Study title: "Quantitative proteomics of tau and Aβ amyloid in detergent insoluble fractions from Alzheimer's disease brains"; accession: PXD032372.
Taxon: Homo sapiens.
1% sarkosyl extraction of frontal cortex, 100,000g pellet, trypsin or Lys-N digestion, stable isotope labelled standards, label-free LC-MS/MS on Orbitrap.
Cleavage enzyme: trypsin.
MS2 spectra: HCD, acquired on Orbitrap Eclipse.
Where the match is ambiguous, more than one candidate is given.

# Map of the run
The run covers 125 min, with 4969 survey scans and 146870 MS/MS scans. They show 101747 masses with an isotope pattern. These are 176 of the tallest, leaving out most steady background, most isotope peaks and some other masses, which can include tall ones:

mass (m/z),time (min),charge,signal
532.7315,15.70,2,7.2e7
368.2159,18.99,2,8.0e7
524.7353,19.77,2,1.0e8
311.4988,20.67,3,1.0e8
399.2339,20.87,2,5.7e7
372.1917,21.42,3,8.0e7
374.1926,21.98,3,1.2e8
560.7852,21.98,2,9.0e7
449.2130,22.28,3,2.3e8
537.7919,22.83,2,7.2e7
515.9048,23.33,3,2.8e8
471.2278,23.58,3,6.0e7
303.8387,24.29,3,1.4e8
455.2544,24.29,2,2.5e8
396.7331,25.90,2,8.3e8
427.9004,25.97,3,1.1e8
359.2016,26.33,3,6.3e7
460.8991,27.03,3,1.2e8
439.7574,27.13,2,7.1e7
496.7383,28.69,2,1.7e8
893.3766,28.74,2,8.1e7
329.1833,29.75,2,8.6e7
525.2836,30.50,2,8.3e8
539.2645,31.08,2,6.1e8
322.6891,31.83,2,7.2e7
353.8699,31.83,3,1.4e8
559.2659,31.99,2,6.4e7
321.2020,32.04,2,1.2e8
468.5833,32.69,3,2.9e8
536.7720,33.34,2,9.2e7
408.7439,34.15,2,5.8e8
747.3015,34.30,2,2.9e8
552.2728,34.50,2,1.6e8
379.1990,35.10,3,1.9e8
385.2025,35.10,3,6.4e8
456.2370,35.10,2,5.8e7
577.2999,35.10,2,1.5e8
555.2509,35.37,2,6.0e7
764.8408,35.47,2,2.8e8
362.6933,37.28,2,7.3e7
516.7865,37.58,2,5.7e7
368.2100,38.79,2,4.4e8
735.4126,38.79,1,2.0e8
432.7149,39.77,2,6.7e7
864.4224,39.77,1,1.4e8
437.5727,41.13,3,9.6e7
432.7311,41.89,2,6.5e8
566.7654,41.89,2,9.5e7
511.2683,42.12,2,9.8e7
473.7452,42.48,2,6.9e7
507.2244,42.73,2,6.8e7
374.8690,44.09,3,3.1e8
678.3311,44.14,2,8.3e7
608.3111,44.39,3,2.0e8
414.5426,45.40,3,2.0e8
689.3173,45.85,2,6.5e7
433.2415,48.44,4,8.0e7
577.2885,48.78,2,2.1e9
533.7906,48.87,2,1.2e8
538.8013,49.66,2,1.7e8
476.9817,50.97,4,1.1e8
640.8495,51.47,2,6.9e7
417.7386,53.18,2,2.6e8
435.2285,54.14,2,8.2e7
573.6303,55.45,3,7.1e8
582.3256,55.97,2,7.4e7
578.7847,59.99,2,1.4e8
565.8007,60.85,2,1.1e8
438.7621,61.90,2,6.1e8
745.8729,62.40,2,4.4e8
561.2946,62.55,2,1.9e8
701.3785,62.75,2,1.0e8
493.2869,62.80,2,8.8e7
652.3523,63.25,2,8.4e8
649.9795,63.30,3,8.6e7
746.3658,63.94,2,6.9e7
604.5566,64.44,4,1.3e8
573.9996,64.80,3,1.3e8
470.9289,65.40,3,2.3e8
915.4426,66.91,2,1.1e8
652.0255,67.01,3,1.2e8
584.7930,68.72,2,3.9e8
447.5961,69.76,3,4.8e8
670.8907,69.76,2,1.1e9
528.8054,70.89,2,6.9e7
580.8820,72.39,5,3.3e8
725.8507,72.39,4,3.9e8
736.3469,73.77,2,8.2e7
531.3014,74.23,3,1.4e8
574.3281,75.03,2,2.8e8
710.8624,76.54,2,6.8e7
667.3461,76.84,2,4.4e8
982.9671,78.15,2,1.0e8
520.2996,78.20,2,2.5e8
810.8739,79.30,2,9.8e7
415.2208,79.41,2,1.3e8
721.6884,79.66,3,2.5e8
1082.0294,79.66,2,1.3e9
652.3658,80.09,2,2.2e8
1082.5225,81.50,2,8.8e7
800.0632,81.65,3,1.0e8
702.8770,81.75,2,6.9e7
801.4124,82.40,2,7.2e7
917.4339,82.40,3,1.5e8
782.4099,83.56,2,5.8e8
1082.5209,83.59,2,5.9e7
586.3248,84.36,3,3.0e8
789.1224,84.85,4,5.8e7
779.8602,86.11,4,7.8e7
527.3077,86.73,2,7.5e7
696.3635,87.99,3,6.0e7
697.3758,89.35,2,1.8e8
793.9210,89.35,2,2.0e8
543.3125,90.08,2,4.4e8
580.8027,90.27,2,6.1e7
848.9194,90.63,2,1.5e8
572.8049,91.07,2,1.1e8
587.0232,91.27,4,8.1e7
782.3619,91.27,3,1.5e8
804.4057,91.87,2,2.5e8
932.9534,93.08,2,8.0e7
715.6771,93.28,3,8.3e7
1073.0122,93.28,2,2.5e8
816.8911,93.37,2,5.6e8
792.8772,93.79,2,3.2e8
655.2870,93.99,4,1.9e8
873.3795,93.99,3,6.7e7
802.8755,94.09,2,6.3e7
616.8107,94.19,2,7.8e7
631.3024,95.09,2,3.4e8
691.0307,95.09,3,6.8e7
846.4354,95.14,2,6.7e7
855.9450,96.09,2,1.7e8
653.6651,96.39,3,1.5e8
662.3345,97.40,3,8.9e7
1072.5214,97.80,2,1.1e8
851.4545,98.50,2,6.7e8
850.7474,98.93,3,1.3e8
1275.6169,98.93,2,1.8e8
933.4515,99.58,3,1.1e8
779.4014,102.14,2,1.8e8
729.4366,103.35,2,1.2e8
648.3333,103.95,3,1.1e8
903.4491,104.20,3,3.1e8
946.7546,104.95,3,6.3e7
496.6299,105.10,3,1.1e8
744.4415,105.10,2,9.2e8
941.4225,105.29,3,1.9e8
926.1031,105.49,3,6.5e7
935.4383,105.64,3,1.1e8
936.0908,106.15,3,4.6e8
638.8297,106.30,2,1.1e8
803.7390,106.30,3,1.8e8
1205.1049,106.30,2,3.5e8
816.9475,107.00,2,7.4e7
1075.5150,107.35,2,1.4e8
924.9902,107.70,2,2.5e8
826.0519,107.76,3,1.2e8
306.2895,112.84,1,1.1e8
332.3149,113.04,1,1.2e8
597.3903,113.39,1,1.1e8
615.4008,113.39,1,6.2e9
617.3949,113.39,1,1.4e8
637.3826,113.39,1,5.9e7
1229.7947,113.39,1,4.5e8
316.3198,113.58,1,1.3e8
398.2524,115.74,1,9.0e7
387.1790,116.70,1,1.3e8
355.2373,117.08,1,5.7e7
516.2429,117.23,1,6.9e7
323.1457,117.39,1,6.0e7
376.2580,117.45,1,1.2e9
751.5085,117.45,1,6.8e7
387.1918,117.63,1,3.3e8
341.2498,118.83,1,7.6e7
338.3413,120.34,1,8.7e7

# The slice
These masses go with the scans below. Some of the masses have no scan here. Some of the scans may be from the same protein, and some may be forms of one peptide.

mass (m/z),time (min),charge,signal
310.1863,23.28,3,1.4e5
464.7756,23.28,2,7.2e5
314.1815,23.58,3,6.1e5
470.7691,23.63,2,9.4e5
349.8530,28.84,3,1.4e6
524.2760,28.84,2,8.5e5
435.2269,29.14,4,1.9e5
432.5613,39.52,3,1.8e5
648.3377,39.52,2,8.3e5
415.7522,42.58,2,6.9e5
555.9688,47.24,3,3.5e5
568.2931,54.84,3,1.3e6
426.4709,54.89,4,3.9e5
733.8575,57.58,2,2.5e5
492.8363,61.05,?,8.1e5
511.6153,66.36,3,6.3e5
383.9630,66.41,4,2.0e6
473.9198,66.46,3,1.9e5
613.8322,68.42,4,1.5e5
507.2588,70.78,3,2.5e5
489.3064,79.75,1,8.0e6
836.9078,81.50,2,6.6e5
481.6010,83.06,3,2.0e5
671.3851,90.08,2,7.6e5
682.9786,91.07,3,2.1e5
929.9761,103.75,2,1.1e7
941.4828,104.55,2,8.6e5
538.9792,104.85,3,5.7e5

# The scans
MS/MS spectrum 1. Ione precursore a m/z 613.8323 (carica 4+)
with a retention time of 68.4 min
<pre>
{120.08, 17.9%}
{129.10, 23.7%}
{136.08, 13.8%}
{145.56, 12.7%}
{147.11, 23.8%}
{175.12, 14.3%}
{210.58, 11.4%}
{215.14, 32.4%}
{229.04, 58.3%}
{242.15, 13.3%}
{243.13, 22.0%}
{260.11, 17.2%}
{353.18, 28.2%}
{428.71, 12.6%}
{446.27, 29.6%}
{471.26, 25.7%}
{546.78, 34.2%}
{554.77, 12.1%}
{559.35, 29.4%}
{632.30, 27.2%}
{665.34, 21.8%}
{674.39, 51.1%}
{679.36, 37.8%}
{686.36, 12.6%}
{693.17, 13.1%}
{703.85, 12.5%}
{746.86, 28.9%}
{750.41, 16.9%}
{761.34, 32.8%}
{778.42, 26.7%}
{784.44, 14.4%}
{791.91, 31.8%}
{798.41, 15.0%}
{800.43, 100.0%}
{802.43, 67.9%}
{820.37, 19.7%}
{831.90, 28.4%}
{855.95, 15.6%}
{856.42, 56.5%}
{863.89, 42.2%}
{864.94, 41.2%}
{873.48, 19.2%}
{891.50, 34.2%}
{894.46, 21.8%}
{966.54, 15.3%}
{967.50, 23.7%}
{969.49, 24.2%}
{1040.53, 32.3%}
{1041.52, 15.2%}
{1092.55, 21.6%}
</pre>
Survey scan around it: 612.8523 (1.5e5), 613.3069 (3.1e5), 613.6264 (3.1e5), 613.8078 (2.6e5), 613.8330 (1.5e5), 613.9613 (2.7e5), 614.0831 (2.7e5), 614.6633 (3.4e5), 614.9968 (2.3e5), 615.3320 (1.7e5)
Sequences that fit:
1. RPGPAGELLLQDIPTGSAPAAQHR - 0.90
Protein: Receptor-type tyrosine-protein phosphatase-like N (PTPRN, Q16849)
Peak assignments: 175.12: y1, 546.78: y11^2, 665.34: b7, 679.36: y6, 750.41: y7, 778.42: b8, 891.50: b9, 894.46: y9, 1092.55: y11
Looks chimeric with: LEVERDNLAQDLATVR, charge 3, m/z 614.66; its peaks: 243.13: b2, 559.35: y5, 674.39: y6, 873.48: y8, 1040.53: b9

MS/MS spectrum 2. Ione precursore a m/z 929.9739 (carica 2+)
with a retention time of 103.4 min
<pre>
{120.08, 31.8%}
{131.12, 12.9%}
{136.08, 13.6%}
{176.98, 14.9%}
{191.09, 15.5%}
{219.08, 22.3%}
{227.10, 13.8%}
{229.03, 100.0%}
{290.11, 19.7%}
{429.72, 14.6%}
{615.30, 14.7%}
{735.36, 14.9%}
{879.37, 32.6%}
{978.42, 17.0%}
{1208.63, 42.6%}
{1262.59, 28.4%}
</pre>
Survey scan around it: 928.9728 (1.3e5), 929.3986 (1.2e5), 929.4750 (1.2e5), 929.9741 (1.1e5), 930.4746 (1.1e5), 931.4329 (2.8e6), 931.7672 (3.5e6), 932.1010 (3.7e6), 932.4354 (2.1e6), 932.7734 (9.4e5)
Sequences that fit:
1. SMAFLTC[Carbamidomethyl]C[Carbamidomethyl]LLKC[Carbamidomethyl]VKK - 0.60
2. other - 0.40
Protein: Sushi domain-containing protein 3 (SUSD3, Q96L08), if the peptide is right
Peak assignments: 120.08: imm F, 191.09: a2, 219.08: b2, 290.11: b3, 1208.63: y9

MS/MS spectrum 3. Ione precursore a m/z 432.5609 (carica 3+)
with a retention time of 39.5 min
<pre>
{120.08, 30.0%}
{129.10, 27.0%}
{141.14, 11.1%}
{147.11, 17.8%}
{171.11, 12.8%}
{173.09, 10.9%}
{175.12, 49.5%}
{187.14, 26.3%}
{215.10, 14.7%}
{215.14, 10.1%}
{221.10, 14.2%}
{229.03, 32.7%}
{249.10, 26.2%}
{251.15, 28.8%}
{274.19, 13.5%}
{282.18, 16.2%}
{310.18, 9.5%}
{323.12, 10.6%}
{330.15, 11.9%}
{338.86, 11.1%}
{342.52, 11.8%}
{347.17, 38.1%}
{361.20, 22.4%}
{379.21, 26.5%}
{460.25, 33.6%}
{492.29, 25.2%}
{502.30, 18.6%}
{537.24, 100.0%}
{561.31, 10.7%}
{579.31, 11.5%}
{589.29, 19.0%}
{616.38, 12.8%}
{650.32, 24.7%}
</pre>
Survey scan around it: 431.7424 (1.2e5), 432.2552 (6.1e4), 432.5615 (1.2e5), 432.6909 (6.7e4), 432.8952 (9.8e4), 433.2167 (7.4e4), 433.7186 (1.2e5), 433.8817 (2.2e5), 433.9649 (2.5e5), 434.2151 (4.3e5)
Sequences that fit:
1. HLQISQEIGDR - 0.99
Protein: G-protein-signaling modulator 1 (GPSM1, Q86YR5)
Peak assignments: 175.12: y1, 251.15: b2, 347.17: y3, 361.20: b3-H2O, 379.21: b3, 460.25: y4, 492.29: b4, 561.31: b5-H2O, 589.29: y5

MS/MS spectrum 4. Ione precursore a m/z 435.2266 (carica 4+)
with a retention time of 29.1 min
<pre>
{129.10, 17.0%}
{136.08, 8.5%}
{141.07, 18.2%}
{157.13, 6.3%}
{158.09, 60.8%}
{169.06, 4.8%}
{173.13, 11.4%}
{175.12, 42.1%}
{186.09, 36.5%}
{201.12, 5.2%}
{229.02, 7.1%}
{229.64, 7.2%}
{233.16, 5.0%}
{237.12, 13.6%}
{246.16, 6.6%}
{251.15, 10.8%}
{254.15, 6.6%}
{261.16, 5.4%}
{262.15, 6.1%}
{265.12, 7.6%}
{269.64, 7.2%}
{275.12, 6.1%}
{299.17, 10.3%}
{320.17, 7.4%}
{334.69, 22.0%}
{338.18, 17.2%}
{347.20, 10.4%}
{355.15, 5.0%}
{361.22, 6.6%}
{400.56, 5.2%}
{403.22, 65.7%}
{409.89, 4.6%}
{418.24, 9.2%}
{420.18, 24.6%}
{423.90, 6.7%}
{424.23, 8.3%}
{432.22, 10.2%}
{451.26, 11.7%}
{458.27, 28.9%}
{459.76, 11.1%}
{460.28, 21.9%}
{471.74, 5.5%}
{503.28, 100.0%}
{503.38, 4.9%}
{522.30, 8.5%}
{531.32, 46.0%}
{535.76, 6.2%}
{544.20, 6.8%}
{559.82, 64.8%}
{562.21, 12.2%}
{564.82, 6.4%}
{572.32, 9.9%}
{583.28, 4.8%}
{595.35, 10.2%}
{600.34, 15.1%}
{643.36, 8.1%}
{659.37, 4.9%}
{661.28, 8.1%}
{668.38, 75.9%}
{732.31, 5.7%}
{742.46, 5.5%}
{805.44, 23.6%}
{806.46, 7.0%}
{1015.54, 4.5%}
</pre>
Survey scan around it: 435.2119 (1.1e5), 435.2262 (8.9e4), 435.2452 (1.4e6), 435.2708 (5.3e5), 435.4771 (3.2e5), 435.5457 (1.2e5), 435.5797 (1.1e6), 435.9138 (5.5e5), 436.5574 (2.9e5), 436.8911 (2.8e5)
Sequences that fit:
1. HLSIAQEQGDKVGEAR - 0.90
Protein: G-protein-signaling modulator 1 (GPSM1, Q86YR5)
Peak assignments: 158.09: y1-NH3, 175.12: y1, 246.16: y2, 251.15: b2, 320.17: b3-H2O, 338.18: b3, 432.22: y4, 451.26: b4, 471.74: y9-NH3^2, 522.30: b5, 535.76: y10-H2O^2
Looks chimeric with: HYC[Carbamidomethyl]TVANPVSR, charge 3, m/z 435.21; its peaks: 262.15: y2, 361.22: y3, 458.27: y4, 562.21: b4, 572.32: y5, 661.28: b5, 732.31: b6

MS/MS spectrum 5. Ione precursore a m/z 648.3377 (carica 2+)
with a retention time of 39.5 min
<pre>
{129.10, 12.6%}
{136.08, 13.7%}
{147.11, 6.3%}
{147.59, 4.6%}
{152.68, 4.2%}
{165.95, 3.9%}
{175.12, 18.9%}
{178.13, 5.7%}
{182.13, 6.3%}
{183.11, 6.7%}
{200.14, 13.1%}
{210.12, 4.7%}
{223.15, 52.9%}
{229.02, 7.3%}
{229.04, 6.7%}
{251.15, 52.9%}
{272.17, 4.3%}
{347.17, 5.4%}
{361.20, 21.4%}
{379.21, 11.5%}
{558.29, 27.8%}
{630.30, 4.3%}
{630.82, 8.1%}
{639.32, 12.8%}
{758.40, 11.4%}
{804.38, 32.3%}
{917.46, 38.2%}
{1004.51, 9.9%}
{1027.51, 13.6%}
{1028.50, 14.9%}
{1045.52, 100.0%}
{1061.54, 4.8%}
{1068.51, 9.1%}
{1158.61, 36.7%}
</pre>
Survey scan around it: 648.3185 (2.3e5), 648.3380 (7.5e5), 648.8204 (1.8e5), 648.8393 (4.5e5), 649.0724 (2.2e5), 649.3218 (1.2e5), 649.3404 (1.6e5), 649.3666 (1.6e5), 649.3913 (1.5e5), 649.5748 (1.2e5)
The same neutral mass as scan 3, at another charge and at about the same time. Recurring here: that scan's b2, b3, y1 and y3.
Sequences that fit:
1. HLQISQEIGDR - 0.99
Protein: G-protein-signaling modulator 1 (GPSM1, Q86YR5)
Peak assignments: 175.12: y1, 223.15: a2, 251.15: b2, 347.17: y3, 361.20: b3-H2O, 379.21: b3, 804.38: y7, 917.46: y8, 1027.51: y9-H2O, 1028.50: y9-NH3, 1045.52: y9, 1158.61: y10

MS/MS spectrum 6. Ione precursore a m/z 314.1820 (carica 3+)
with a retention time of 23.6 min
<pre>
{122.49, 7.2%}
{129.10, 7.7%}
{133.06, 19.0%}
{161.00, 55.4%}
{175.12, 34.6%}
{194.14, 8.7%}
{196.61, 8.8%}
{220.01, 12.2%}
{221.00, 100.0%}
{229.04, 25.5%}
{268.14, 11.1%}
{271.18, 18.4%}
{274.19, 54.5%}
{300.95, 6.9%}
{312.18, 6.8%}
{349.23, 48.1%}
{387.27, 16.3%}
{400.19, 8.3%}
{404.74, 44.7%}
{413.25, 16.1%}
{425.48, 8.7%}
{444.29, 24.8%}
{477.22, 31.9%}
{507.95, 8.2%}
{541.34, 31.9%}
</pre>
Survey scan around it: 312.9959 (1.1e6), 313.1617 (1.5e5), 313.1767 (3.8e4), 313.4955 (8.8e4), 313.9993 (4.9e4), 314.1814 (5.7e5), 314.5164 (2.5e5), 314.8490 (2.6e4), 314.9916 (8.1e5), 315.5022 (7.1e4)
Sequences that fit:
1. DQRPGLVR - 0.99
Protein: Receptor-type tyrosine-protein phosphatase-like N (PTPRN, Q16849)
Peak assignments: 175.12: y1, 194.14: y3^2, 271.18: y5^2, 274.19: y2, 349.23: y6^2, 387.27: y3, 400.19: b3, 404.74: y7-NH3^2, 413.25: y7^2, 444.29: y4, 541.34: y5

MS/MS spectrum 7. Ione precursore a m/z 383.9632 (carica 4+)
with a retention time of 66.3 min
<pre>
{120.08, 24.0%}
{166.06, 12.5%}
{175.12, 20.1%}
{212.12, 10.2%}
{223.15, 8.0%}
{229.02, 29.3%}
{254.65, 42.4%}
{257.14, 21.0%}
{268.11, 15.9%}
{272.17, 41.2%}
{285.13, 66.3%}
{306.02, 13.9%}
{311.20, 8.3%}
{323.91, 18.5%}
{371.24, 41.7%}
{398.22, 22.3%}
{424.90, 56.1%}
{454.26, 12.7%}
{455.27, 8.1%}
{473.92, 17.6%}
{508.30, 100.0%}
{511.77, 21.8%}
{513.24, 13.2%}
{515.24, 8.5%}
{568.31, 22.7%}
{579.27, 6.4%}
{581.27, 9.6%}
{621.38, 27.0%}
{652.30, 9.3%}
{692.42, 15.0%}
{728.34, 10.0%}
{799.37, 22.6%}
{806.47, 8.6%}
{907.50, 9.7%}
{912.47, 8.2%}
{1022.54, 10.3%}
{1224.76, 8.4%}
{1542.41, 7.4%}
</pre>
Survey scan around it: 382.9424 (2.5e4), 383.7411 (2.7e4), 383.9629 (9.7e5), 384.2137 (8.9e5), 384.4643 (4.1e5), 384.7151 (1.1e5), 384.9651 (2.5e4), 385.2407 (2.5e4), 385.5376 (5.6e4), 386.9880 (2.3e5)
Sequences that fit:
1. IFHIDTNALHVPR - 0.99
Protein: Actin-like protein 6B (ACTL6B, O94805)
Peak assignments: 120.08: imm F, 175.12: y1, 254.65: y4^2, 257.14: int(FH-CO), 272.17: y2, 285.13: int(FH), 311.20: y5^2, 371.24: y3, 398.22: b3, 424.90: y11^3, 454.26: y8^2, 473.92: y12^3, 508.30: y4, 511.77: y9^2, 568.31: y10^2, 621.38: y5, 692.42: y6, 806.47: y7, 907.50: y8, 1022.54: y9

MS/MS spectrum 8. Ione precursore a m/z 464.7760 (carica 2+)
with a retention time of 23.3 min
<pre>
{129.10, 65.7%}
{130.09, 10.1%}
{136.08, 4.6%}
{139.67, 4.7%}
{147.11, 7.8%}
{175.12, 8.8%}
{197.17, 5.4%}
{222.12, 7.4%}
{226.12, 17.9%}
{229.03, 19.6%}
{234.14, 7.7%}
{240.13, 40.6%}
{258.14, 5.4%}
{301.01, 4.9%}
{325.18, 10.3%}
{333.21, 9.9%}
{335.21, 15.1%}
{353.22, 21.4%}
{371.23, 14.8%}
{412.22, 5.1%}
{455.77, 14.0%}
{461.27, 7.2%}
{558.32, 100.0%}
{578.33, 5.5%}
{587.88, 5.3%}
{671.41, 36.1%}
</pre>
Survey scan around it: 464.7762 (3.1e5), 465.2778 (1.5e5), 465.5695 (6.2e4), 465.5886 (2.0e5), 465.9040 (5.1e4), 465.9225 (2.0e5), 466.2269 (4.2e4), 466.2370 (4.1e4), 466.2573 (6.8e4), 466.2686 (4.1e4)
Sequences that fit:
1. EKLPQVSK - 0.99
Protein: Actin-like protein 6B (ACTL6B, O94805)
Peak assignments: 129.10: y1-H2O, 130.09: y1-NH3, 147.11: y1, 226.12: int(PQ), 234.14: y2, 240.13: b2-H2O, 258.14: b2, 325.18: int(PQV), 333.21: y3, 353.22: b3-H2O, 371.23: b3, 412.22: int(PQVS), 455.77: p-H2O^2, 461.27: y4, 558.32: y5, 578.33: b5-H2O, 671.41: y6

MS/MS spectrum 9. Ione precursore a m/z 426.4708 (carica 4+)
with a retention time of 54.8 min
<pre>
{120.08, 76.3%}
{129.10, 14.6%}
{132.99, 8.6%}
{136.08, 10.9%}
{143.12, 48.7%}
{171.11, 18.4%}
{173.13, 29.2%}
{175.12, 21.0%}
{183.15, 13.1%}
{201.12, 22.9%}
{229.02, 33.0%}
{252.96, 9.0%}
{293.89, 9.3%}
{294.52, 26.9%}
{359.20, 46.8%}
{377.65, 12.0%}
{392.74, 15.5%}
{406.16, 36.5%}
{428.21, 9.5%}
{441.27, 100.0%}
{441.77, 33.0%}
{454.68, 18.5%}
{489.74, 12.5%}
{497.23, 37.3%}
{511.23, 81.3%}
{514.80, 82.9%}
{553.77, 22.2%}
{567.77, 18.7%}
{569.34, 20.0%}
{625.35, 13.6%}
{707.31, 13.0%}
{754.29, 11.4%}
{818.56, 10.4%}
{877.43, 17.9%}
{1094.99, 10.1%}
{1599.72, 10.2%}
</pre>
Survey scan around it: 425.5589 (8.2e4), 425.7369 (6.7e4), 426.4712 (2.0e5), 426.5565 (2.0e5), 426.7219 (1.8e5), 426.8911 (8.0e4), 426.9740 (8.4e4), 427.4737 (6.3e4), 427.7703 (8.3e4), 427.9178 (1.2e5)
Sequences that fit:
1. HDGYGSHGPLLPLPSR - 0.90
Protein: Heterogeneous nuclear ribonucleoprotein L-like (HNRNPLL, Q8WVV9)
Peak assignments: 136.08: imm Y, 175.12: y1, 359.20: y3, 377.65: b7^2, 406.16: b8^2, 454.68: b9^2, 511.23: b10^2, 567.77: b11^2, 569.34: y5, 754.29: b7

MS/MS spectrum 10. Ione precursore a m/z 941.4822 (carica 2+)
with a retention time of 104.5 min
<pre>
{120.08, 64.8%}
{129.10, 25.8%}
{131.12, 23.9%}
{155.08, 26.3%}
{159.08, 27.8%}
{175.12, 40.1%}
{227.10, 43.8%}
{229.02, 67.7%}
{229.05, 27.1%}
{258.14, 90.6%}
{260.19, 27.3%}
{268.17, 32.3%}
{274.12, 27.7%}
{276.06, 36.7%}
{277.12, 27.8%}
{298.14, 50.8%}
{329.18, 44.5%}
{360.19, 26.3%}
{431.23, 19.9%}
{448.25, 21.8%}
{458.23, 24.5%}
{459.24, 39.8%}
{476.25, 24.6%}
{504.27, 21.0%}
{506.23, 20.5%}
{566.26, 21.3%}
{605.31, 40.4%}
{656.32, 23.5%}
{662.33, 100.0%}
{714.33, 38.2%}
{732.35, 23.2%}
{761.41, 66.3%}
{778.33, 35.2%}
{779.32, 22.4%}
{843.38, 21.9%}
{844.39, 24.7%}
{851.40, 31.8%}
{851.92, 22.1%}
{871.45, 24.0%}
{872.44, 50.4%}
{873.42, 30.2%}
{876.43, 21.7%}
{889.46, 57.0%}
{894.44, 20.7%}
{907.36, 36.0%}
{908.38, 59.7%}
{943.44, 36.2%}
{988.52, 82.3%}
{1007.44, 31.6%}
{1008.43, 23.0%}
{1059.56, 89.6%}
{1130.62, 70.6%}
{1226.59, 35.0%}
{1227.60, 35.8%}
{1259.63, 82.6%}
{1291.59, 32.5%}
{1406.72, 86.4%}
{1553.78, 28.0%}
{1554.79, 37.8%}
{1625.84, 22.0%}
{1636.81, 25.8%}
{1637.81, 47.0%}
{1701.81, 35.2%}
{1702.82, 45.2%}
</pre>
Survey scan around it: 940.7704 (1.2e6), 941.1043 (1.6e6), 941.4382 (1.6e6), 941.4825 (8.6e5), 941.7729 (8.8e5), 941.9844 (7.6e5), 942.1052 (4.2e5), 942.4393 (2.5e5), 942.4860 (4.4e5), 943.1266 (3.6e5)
Sequences that fit:
1. TGVAFFEAAVQVGTEDLK - 0.99
Protein: G-protein-signaling modulator 1 (GPSM1, Q86YR5)
Peak assignments: 120.08: imm F, 129.10: y1-H2O, 159.08: b2, 258.14: b3, 260.19: y2, 277.12: int(FE), 329.18: b4, 448.25: a5, 458.23: b5-H2O, 476.25: b5, 504.27: y4, 605.31: y5, 662.33: y6, 761.41: y7, 871.45: y8-H2O, 872.44: y8-NH3, 876.43: b9-H2O, 889.46: y8, 894.44: b9, 988.52: y9, 1059.56: y10, 1130.62: y11, 1259.63: y12, 1406.72: y13, 1553.78: y14, 1554.79: y14 13C

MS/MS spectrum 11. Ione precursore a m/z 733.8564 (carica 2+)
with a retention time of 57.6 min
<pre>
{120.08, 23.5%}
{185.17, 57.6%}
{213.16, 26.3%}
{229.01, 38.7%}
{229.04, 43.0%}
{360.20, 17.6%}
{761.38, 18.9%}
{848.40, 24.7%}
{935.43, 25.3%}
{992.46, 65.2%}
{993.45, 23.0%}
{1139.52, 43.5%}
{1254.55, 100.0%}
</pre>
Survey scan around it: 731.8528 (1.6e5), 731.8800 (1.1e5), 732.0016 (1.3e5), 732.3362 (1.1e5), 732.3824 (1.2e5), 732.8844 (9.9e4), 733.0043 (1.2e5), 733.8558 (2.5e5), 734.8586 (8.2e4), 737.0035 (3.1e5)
Sequences that fit:
1. IVDFGSSC[Carbamidomethyl]QLGQR - 0.99
Protein: Dual specificity tyrosine-phosphorylation-regulated kinase 1B (DYRK1B, Q9Y463) (or a close relative)
Peak assignments: 120.08: imm F, 185.17: a2, 213.16: b2, 360.20: y3, 761.38: y6, 848.40: y7, 935.43: y8, 992.46: y9, 1139.52: y10, 1254.55: y11

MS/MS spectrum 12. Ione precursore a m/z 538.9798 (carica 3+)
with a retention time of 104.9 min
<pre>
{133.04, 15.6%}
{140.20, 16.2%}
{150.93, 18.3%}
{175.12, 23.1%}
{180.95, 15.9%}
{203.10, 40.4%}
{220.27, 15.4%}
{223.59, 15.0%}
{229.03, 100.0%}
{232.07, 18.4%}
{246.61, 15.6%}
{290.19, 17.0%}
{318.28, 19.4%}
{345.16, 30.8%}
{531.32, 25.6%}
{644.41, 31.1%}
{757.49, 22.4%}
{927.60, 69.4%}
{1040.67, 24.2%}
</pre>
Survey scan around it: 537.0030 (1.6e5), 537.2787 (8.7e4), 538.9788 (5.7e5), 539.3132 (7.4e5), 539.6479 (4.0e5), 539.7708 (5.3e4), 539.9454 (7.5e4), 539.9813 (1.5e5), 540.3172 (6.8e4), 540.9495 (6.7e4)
Sequences that fit:
1. TEC[Carbamidomethyl]ALLGLLLDLKR - 0.90
Protein: Plasma membrane calcium-transporting ATPase 1 (ATP2B1, P20020)
Peak assignments: 133.04: imm C(cam), 175.12: y1, 203.10: a2, 232.07: int(C[Carbamidomethyl]A), 345.16: int(C[Carbamidomethyl]AL), 531.32: y4, 644.41: y5, 757.49: y6, 927.60: y8, 1040.67: y9

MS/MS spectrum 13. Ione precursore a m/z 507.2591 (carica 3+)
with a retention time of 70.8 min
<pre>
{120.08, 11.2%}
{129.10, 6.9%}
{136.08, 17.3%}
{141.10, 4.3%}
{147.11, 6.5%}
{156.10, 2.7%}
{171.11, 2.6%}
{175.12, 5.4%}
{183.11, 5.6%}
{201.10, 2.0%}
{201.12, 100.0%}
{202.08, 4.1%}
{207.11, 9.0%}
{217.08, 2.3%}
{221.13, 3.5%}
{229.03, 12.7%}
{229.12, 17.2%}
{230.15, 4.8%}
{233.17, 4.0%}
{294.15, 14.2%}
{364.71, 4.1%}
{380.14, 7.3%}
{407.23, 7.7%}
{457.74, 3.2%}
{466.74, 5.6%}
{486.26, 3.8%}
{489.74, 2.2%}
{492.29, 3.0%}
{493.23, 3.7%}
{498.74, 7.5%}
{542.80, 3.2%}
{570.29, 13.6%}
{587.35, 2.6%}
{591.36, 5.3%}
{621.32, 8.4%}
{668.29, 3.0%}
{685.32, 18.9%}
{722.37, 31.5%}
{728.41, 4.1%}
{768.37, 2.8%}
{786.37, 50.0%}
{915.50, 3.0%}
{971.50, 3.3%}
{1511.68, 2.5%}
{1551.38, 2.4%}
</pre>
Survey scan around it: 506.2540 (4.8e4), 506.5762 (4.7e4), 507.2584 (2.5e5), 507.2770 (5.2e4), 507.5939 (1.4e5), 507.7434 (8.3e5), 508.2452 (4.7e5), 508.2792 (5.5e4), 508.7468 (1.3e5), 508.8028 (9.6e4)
Sequences that fit:
1. AYSNLGN[Deamidated]AHVFLGR - 0.90
Protein: G-protein-signaling modulator 1 (GPSM1, Q86YR5)
Peak assignments: 120.08: imm F, 136.08: imm Y, 175.12: y1, 207.11: a2, 294.15: a3, 364.71: y6^2, 457.74: y8^2, 486.26: y9^2, 492.29: y4, 542.80: y10^2, 591.36: y5, 728.41: y6, 971.50: y9

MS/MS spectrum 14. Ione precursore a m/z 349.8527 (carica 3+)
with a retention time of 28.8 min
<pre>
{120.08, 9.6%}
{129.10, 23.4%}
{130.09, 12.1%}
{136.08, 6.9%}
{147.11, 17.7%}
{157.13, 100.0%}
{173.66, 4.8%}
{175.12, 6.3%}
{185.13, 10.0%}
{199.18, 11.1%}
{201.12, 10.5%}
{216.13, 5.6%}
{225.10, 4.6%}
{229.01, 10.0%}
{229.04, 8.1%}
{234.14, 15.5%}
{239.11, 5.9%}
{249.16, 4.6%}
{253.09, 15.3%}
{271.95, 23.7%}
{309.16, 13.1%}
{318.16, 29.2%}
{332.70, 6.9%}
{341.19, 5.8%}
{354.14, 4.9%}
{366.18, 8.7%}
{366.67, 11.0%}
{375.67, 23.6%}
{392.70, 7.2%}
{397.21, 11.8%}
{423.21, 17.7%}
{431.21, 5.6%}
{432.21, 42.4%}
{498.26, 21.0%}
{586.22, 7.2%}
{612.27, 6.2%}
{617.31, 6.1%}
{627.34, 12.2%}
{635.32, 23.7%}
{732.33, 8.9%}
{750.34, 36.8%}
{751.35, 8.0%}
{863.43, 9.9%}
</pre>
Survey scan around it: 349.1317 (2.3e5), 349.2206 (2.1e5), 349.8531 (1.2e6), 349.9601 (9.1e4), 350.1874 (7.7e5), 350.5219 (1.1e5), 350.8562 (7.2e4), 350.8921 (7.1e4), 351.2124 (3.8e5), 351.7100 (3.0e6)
Sequences that fit:
1. AILDHTYSK - 0.99
Protein: Actin-like protein 6B (ACTL6B, O94805)
Peak assignments: 129.10: y1-H2O, 130.09: y1-NH3, 136.08: imm Y, 147.11: y1, 157.13: a2, 185.13: b2, 216.13: y2-H2O, 225.10: int(DH-CO), 234.14: y2, 239.11: int(HT), 253.09: int(DH), 309.16: y5-H2O^2, 318.16: y5^2, 354.14: int(DHT), 366.18: int(LDH), 366.67: y6-H2O^2, 375.67: y6^2, 397.21: y3, 423.21: y7-H2O^2, 432.21: y7^2, 498.26: y4, 617.31: y5-H2O, 635.32: y5, 732.33: y6-H2O, 750.34: y6, 863.43: y7

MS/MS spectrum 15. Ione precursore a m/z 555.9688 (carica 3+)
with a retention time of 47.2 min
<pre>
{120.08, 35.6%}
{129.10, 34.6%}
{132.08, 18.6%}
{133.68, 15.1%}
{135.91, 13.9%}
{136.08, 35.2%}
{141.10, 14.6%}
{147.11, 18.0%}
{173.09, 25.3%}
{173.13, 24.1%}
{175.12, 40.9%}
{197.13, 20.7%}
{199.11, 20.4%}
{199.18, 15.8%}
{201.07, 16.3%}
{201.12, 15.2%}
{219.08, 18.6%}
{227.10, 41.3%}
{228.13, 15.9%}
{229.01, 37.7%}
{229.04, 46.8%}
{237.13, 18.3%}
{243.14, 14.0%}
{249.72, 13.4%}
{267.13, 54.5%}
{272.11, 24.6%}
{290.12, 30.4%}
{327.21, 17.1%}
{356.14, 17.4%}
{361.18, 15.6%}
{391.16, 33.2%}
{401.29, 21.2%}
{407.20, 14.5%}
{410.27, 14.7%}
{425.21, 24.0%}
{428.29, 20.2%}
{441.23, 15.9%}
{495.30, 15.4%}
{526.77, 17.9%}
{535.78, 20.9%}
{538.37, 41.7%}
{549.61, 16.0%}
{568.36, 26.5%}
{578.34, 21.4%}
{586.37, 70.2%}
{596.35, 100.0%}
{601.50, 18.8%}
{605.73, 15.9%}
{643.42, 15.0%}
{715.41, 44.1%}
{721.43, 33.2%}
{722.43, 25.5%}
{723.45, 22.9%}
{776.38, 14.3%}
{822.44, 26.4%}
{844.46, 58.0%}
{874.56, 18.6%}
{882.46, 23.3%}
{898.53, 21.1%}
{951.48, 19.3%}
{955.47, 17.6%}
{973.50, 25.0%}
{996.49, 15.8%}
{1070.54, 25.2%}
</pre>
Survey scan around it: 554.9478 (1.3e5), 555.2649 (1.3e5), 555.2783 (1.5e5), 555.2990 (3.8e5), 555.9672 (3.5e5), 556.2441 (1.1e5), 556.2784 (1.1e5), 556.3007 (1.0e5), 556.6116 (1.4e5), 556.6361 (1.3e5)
Sequences that fit:
1. GLRPATPEEEGQIIR - 0.99
Protein: Ubiquitin carboxyl-terminal hydrolase 32 (USP32, Q8NFA0)
Peak assignments: 175.12: y1, 327.21: b3, 356.14: int(PEE), 401.29: y3, 495.30: b5, 526.77: y9-H2O^2, 535.78: y9^2, 568.36: a6, 578.34: b6-H2O, 586.37: y5, 596.35: b6, 715.41: y6, 822.44: b8, 844.46: y7, 951.48: b9, 955.47: y8-H2O, 973.50: y8, 1070.54: y9

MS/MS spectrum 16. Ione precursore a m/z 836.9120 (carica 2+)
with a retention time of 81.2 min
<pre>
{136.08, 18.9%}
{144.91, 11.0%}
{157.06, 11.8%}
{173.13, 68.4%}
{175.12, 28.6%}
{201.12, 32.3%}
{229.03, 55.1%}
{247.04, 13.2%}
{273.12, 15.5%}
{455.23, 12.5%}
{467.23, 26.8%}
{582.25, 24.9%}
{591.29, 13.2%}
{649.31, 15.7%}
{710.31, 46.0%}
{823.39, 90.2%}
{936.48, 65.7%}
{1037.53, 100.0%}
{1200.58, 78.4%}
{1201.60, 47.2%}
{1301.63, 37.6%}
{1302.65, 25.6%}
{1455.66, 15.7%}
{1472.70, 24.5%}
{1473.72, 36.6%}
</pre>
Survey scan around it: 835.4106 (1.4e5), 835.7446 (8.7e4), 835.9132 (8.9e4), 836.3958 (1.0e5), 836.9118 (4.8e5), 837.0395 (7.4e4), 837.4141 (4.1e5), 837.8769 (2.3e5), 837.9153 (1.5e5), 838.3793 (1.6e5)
Sequences that fit:
1. SLGNTYTLLQDYER - 0.99
Protein: G-protein-signaling modulator 1 (GPSM1, Q86YR5)
Peak assignments: 136.08: imm Y, 173.13: a2, 175.12: y1, 201.12: b2, 273.12: int(GNT), 455.23: b5-H2O, 467.23: y3, 582.25: y4, 710.31: y5, 823.39: y6, 936.48: y7, 1037.53: y8, 1200.58: y9, 1301.63: y10, 1455.66: y12-NH3, 1472.70: y12

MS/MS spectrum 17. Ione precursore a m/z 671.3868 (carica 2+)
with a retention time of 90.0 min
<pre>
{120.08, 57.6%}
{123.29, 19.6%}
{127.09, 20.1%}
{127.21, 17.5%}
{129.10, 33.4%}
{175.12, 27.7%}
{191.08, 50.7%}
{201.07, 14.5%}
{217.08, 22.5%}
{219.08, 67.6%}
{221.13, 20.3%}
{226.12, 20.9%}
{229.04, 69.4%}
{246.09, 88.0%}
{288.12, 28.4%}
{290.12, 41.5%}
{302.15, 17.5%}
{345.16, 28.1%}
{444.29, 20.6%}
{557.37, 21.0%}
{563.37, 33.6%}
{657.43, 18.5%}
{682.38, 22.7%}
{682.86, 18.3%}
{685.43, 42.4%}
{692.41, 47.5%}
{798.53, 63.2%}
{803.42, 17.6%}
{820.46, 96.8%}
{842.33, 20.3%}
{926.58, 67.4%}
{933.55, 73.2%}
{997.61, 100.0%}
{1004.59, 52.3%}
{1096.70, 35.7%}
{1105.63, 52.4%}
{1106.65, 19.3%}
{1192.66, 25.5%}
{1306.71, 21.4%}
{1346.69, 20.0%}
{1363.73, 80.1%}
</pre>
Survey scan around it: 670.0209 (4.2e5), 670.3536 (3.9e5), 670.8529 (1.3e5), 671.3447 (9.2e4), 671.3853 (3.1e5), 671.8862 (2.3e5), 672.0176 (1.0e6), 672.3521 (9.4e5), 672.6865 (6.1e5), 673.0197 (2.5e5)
Sequences that fit:
1. MNVAQLQLVLGR - 0.99
Protein: G-protein-signaling modulator 1 (GPSM1, Q86YR5)
Peak assignments: 175.12: y1, 246.09: b2, 345.16: b3, 444.29: y4, 557.37: y5, 685.43: y6, 798.53: y7, 926.58: y8, 997.61: y9, 1096.70: y10

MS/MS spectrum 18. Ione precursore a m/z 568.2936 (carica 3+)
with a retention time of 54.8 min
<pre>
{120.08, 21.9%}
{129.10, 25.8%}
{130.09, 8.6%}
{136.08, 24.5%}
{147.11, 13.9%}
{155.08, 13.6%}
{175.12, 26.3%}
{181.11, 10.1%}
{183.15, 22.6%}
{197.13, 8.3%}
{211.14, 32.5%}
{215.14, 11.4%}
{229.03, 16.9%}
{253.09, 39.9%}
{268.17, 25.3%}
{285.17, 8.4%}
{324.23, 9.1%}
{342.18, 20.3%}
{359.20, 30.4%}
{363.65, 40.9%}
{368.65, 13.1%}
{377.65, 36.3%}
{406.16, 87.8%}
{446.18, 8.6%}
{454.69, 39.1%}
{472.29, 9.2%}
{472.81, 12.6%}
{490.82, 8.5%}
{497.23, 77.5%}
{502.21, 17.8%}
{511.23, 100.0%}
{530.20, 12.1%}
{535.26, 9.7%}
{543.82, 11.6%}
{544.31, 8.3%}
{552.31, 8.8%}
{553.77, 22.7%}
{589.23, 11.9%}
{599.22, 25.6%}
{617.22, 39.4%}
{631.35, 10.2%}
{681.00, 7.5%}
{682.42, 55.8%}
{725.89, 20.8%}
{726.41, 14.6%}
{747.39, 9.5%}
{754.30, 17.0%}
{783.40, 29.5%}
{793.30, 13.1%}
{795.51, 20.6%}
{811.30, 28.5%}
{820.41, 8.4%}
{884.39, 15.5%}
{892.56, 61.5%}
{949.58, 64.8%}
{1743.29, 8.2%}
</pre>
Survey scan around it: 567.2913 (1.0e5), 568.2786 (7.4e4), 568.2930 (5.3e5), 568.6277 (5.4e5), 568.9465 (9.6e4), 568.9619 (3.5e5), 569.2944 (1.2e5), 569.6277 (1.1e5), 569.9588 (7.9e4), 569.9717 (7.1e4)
Same neutral mass as scan 9, at another charge and at about the same time. Recurring here: scan 9's b7, b7^2, b8^2, b9^2, b10^2, y1 and y3.
Sequences that fit:
1. HDGYGSHGPLLPLPSR - 0.99
Protein: Heterogeneous nuclear ribonucleoprotein L-like (HNRNPLL, Q8WVV9)
Peak assignments: 136.08: imm Y, 155.08: int(GP), 175.12: y1, 183.15: int(PL-CO), 211.14: int(PL), 253.09: b2, 268.17: int(GPL), 285.17: y5^2, 324.23: int(PLL), 342.18: y3-NH3, 359.20: y3, 368.65: b7-H2O^2, 377.65: b7^2, 406.16: b8^2, 454.69: b9^2, 472.29: y4, 511.23: b10^2, 530.20: b5, 543.82: y10^2, 552.31: y5-NH3, 599.22: b6-H2O, 617.22: b6, 682.42: y6, 725.89: y14^2, 754.30: b7, 783.40: y15^2, 793.30: b8-H2O, 795.51: y7, 811.30: b8, 892.56: y8, 949.58: y9

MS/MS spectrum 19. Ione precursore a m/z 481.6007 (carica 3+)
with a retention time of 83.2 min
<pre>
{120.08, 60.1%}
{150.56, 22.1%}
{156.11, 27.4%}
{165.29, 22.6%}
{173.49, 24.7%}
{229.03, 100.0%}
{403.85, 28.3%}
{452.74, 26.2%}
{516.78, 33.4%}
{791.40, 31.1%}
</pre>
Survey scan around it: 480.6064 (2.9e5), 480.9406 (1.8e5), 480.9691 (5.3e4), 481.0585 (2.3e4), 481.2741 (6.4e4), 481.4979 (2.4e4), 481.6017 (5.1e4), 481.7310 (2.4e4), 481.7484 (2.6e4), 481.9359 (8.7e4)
Sequences that fit:
1. ISPLGALQHGFFR - 0.90
Protein: Dual specificity tyrosine-phosphorylation-regulated kinase 1B (DYRK1B, Q9Y463)
Peak assignments: 120.08: imm F, 452.74: y7^2, 516.78: y9^2, 791.40: y6

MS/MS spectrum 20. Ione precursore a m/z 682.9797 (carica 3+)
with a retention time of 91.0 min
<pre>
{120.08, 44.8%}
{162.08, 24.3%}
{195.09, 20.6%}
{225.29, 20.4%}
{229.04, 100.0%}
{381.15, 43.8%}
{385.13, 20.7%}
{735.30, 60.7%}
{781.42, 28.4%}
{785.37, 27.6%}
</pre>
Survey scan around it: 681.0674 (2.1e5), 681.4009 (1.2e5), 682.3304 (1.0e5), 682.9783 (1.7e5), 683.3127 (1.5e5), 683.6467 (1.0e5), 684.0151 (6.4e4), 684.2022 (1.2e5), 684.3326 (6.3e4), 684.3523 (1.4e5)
Sequences that fit:
1. GHGEPQEPGDDFFNM[Oxidation]LIK - 0.90
Protein: G-protein-signaling modulator 1 (GPSM1, Q86YR5)
Peak assignments: 120.08: imm F, 195.09: b2, 381.15: b4, 385.13: int(PGDD), 735.30: b7, 781.42: y6, 785.37: y13^2

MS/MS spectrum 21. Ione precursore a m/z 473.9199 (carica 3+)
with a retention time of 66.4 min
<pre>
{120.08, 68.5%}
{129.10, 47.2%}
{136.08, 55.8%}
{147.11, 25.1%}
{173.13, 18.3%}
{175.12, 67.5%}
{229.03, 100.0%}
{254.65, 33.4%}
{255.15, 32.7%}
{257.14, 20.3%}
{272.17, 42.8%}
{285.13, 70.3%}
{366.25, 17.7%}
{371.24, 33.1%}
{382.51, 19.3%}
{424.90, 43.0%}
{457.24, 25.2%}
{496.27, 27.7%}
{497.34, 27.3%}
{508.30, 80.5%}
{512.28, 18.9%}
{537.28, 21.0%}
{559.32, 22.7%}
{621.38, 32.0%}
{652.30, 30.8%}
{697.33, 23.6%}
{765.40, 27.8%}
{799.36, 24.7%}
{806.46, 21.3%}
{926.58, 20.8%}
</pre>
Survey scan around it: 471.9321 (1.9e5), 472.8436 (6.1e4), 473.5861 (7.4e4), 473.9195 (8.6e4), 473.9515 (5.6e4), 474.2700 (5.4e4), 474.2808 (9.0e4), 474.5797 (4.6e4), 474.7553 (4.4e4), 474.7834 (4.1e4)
Against scan 7, the neutral mass is about 113.09 Da lighter. The peaks in common include scan 7's y1, y2, y3, y4, y4^2, y5, y7 and y11^3. Shifted by that mass: scan 7's b3 to 285.13 (b2 here).
Sequences that fit:
1. FHIDTNALHVPR - 0.99
Protein: Actin-like protein 6B (ACTL6B, O94805)
Peak assignments: 120.08: imm F, 175.12: y1, 254.65: y4^2, 257.14: a2, 272.17: y2, 285.13: b2, 371.24: y3, 424.90: y11^3, 508.30: y4, 621.38: y5, 799.36: b7, 806.46: y7

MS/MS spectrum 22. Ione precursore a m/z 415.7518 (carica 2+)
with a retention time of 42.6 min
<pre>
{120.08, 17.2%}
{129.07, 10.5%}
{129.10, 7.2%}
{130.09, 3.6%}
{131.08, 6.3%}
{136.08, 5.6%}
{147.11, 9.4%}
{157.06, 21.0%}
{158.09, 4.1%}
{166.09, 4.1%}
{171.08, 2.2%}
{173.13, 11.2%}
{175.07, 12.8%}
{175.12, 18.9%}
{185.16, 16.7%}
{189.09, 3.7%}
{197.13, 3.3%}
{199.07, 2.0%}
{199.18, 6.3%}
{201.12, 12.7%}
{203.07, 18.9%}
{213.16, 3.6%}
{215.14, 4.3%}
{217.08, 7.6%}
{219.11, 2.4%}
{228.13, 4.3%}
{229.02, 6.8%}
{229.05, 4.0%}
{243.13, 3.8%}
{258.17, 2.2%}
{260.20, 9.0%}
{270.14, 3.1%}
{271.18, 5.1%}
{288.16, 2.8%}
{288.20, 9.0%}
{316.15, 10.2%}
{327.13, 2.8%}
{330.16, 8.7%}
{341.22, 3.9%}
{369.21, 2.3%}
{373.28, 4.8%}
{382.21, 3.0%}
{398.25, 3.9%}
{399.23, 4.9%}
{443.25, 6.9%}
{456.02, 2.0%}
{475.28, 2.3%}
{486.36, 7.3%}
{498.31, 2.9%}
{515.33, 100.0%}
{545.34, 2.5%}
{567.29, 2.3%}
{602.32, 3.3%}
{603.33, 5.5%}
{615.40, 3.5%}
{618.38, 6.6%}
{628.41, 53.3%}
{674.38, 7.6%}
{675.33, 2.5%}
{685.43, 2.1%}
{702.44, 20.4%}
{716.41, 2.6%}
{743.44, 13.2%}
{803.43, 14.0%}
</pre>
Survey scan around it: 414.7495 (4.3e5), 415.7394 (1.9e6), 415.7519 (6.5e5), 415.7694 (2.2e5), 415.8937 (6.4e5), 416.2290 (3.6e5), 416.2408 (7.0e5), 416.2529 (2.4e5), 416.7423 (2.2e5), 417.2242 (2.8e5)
Sequences that fit:
1. GASEILLK - 0.45
2. GASEIILK - 0.45
Protein: Plasma membrane calcium-transporting ATPase 1 (ATP2B1, P20020) (or a close relative)
Peak assignments (best match): 129.07: b2, 129.10: y1-H2O, 130.09: y1-NH3, 147.11: y1, 260.20: y2, 327.13: b4-H2O, 373.28: y3, 486.36: y4, 615.40: y5, 702.44: y6

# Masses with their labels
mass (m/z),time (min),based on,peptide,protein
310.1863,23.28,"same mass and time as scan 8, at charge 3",EKLPQVSK,ACTL6B
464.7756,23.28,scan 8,EKLPQVSK,ACTL6B
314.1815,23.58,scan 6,DQRPGLVR,PTPRN
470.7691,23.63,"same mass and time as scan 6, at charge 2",DQRPGLVR,PTPRN
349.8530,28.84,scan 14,AILDHTYSK,ACTL6B
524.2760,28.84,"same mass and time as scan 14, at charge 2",AILDHTYSK,ACTL6B
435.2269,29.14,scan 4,HLSIAQEQGDKVGEAR,GPSM1
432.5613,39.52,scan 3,HLQISQEIGDR,GPSM1
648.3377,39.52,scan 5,HLQISQEIGDR,GPSM1
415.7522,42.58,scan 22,GASEILLK (I or L uncertain),ATP2B1 (or a close relative)
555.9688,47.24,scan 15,GLRPATPEEEGQIIR,USP32
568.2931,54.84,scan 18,HDGYGSHGPLLPLPSR,HNRNPLL
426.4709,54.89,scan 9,HDGYGSHGPLLPLPSR,HNRNPLL
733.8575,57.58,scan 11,IVDFGSSC[Carbamidomethyl]QLGQR,DYRK1B (or a close relative)
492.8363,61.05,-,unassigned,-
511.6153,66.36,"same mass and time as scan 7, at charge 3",IFHIDTNALHVPR,ACTL6B
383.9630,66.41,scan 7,IFHIDTNALHVPR,ACTL6B
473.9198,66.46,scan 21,FHIDTNALHVPR,ACTL6B
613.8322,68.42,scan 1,RPGPAGELLLQDIPTGSAPAAQHR,PTPRN
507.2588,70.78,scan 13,AYSNLGN[Deamidated]AHVFLGR,GPSM1
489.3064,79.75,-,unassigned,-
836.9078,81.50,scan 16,SLGNTYTLLQDYER,GPSM1
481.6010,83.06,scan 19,ISPLGALQHGFFR,DYRK1B
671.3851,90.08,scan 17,MNVAQLQLVLGR,GPSM1
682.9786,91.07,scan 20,GHGEPQEPGDDFFNM[Oxidation]LIK,GPSM1
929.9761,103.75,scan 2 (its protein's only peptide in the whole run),SMAFLTC[Carbamidomethyl]C[Carbamidomethyl]LLKC[Carbamidomethyl]VKK (uncertain),"SUSD3, if the peptide is right (rests on one peptide)"
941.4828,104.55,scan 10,TGVAFFEAAVQVGTEDLK,GPSM1
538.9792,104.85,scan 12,TEC[Carbamidomethyl]ALLGLLLDLKR,ATP2B1

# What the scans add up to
- Scans 1 and 6: 2 peptides of Receptor-type tyrosine-protein phosphatase-like N (PTPRN, Q16849). These scans cover residues 133-156 and 947-954 of its 979 residues.
- Scans 3, 4, 5, 10, 13, 16, 17 and 20: 7 peptides of G-protein-signaling modulator 1 (GPSM1, Q86YR5). These scans cover residues 46-63, 132-147, 251-264, 294-307, 355-365, 373-384 and 588-605 of its 675 residues.
- Scans 7, 8, 14 and 21: 4 peptides of Actin-like protein 6B (ACTL6B, O94805). These scans cover residues 64-76, 98-106 and 238-245 of its 426 residues.
- Scans 11 and 19: 2 peptides of Dual specificity tyrosine-phosphorylation-regulated kinase 1B (DYRK1B, Q9Y463). These scans cover residues 257-269 and 420-432 of its 629 residues. 1 of the peptides could also come from a close relative.
- Scans 12 and 22: 2 peptides of Plasma membrane calcium-transporting ATPase 1 (ATP2B1, P20020). These scans cover residues 545-558 and 602-609 of its 1220 residues. 1 of the peptides could also come from a close relative.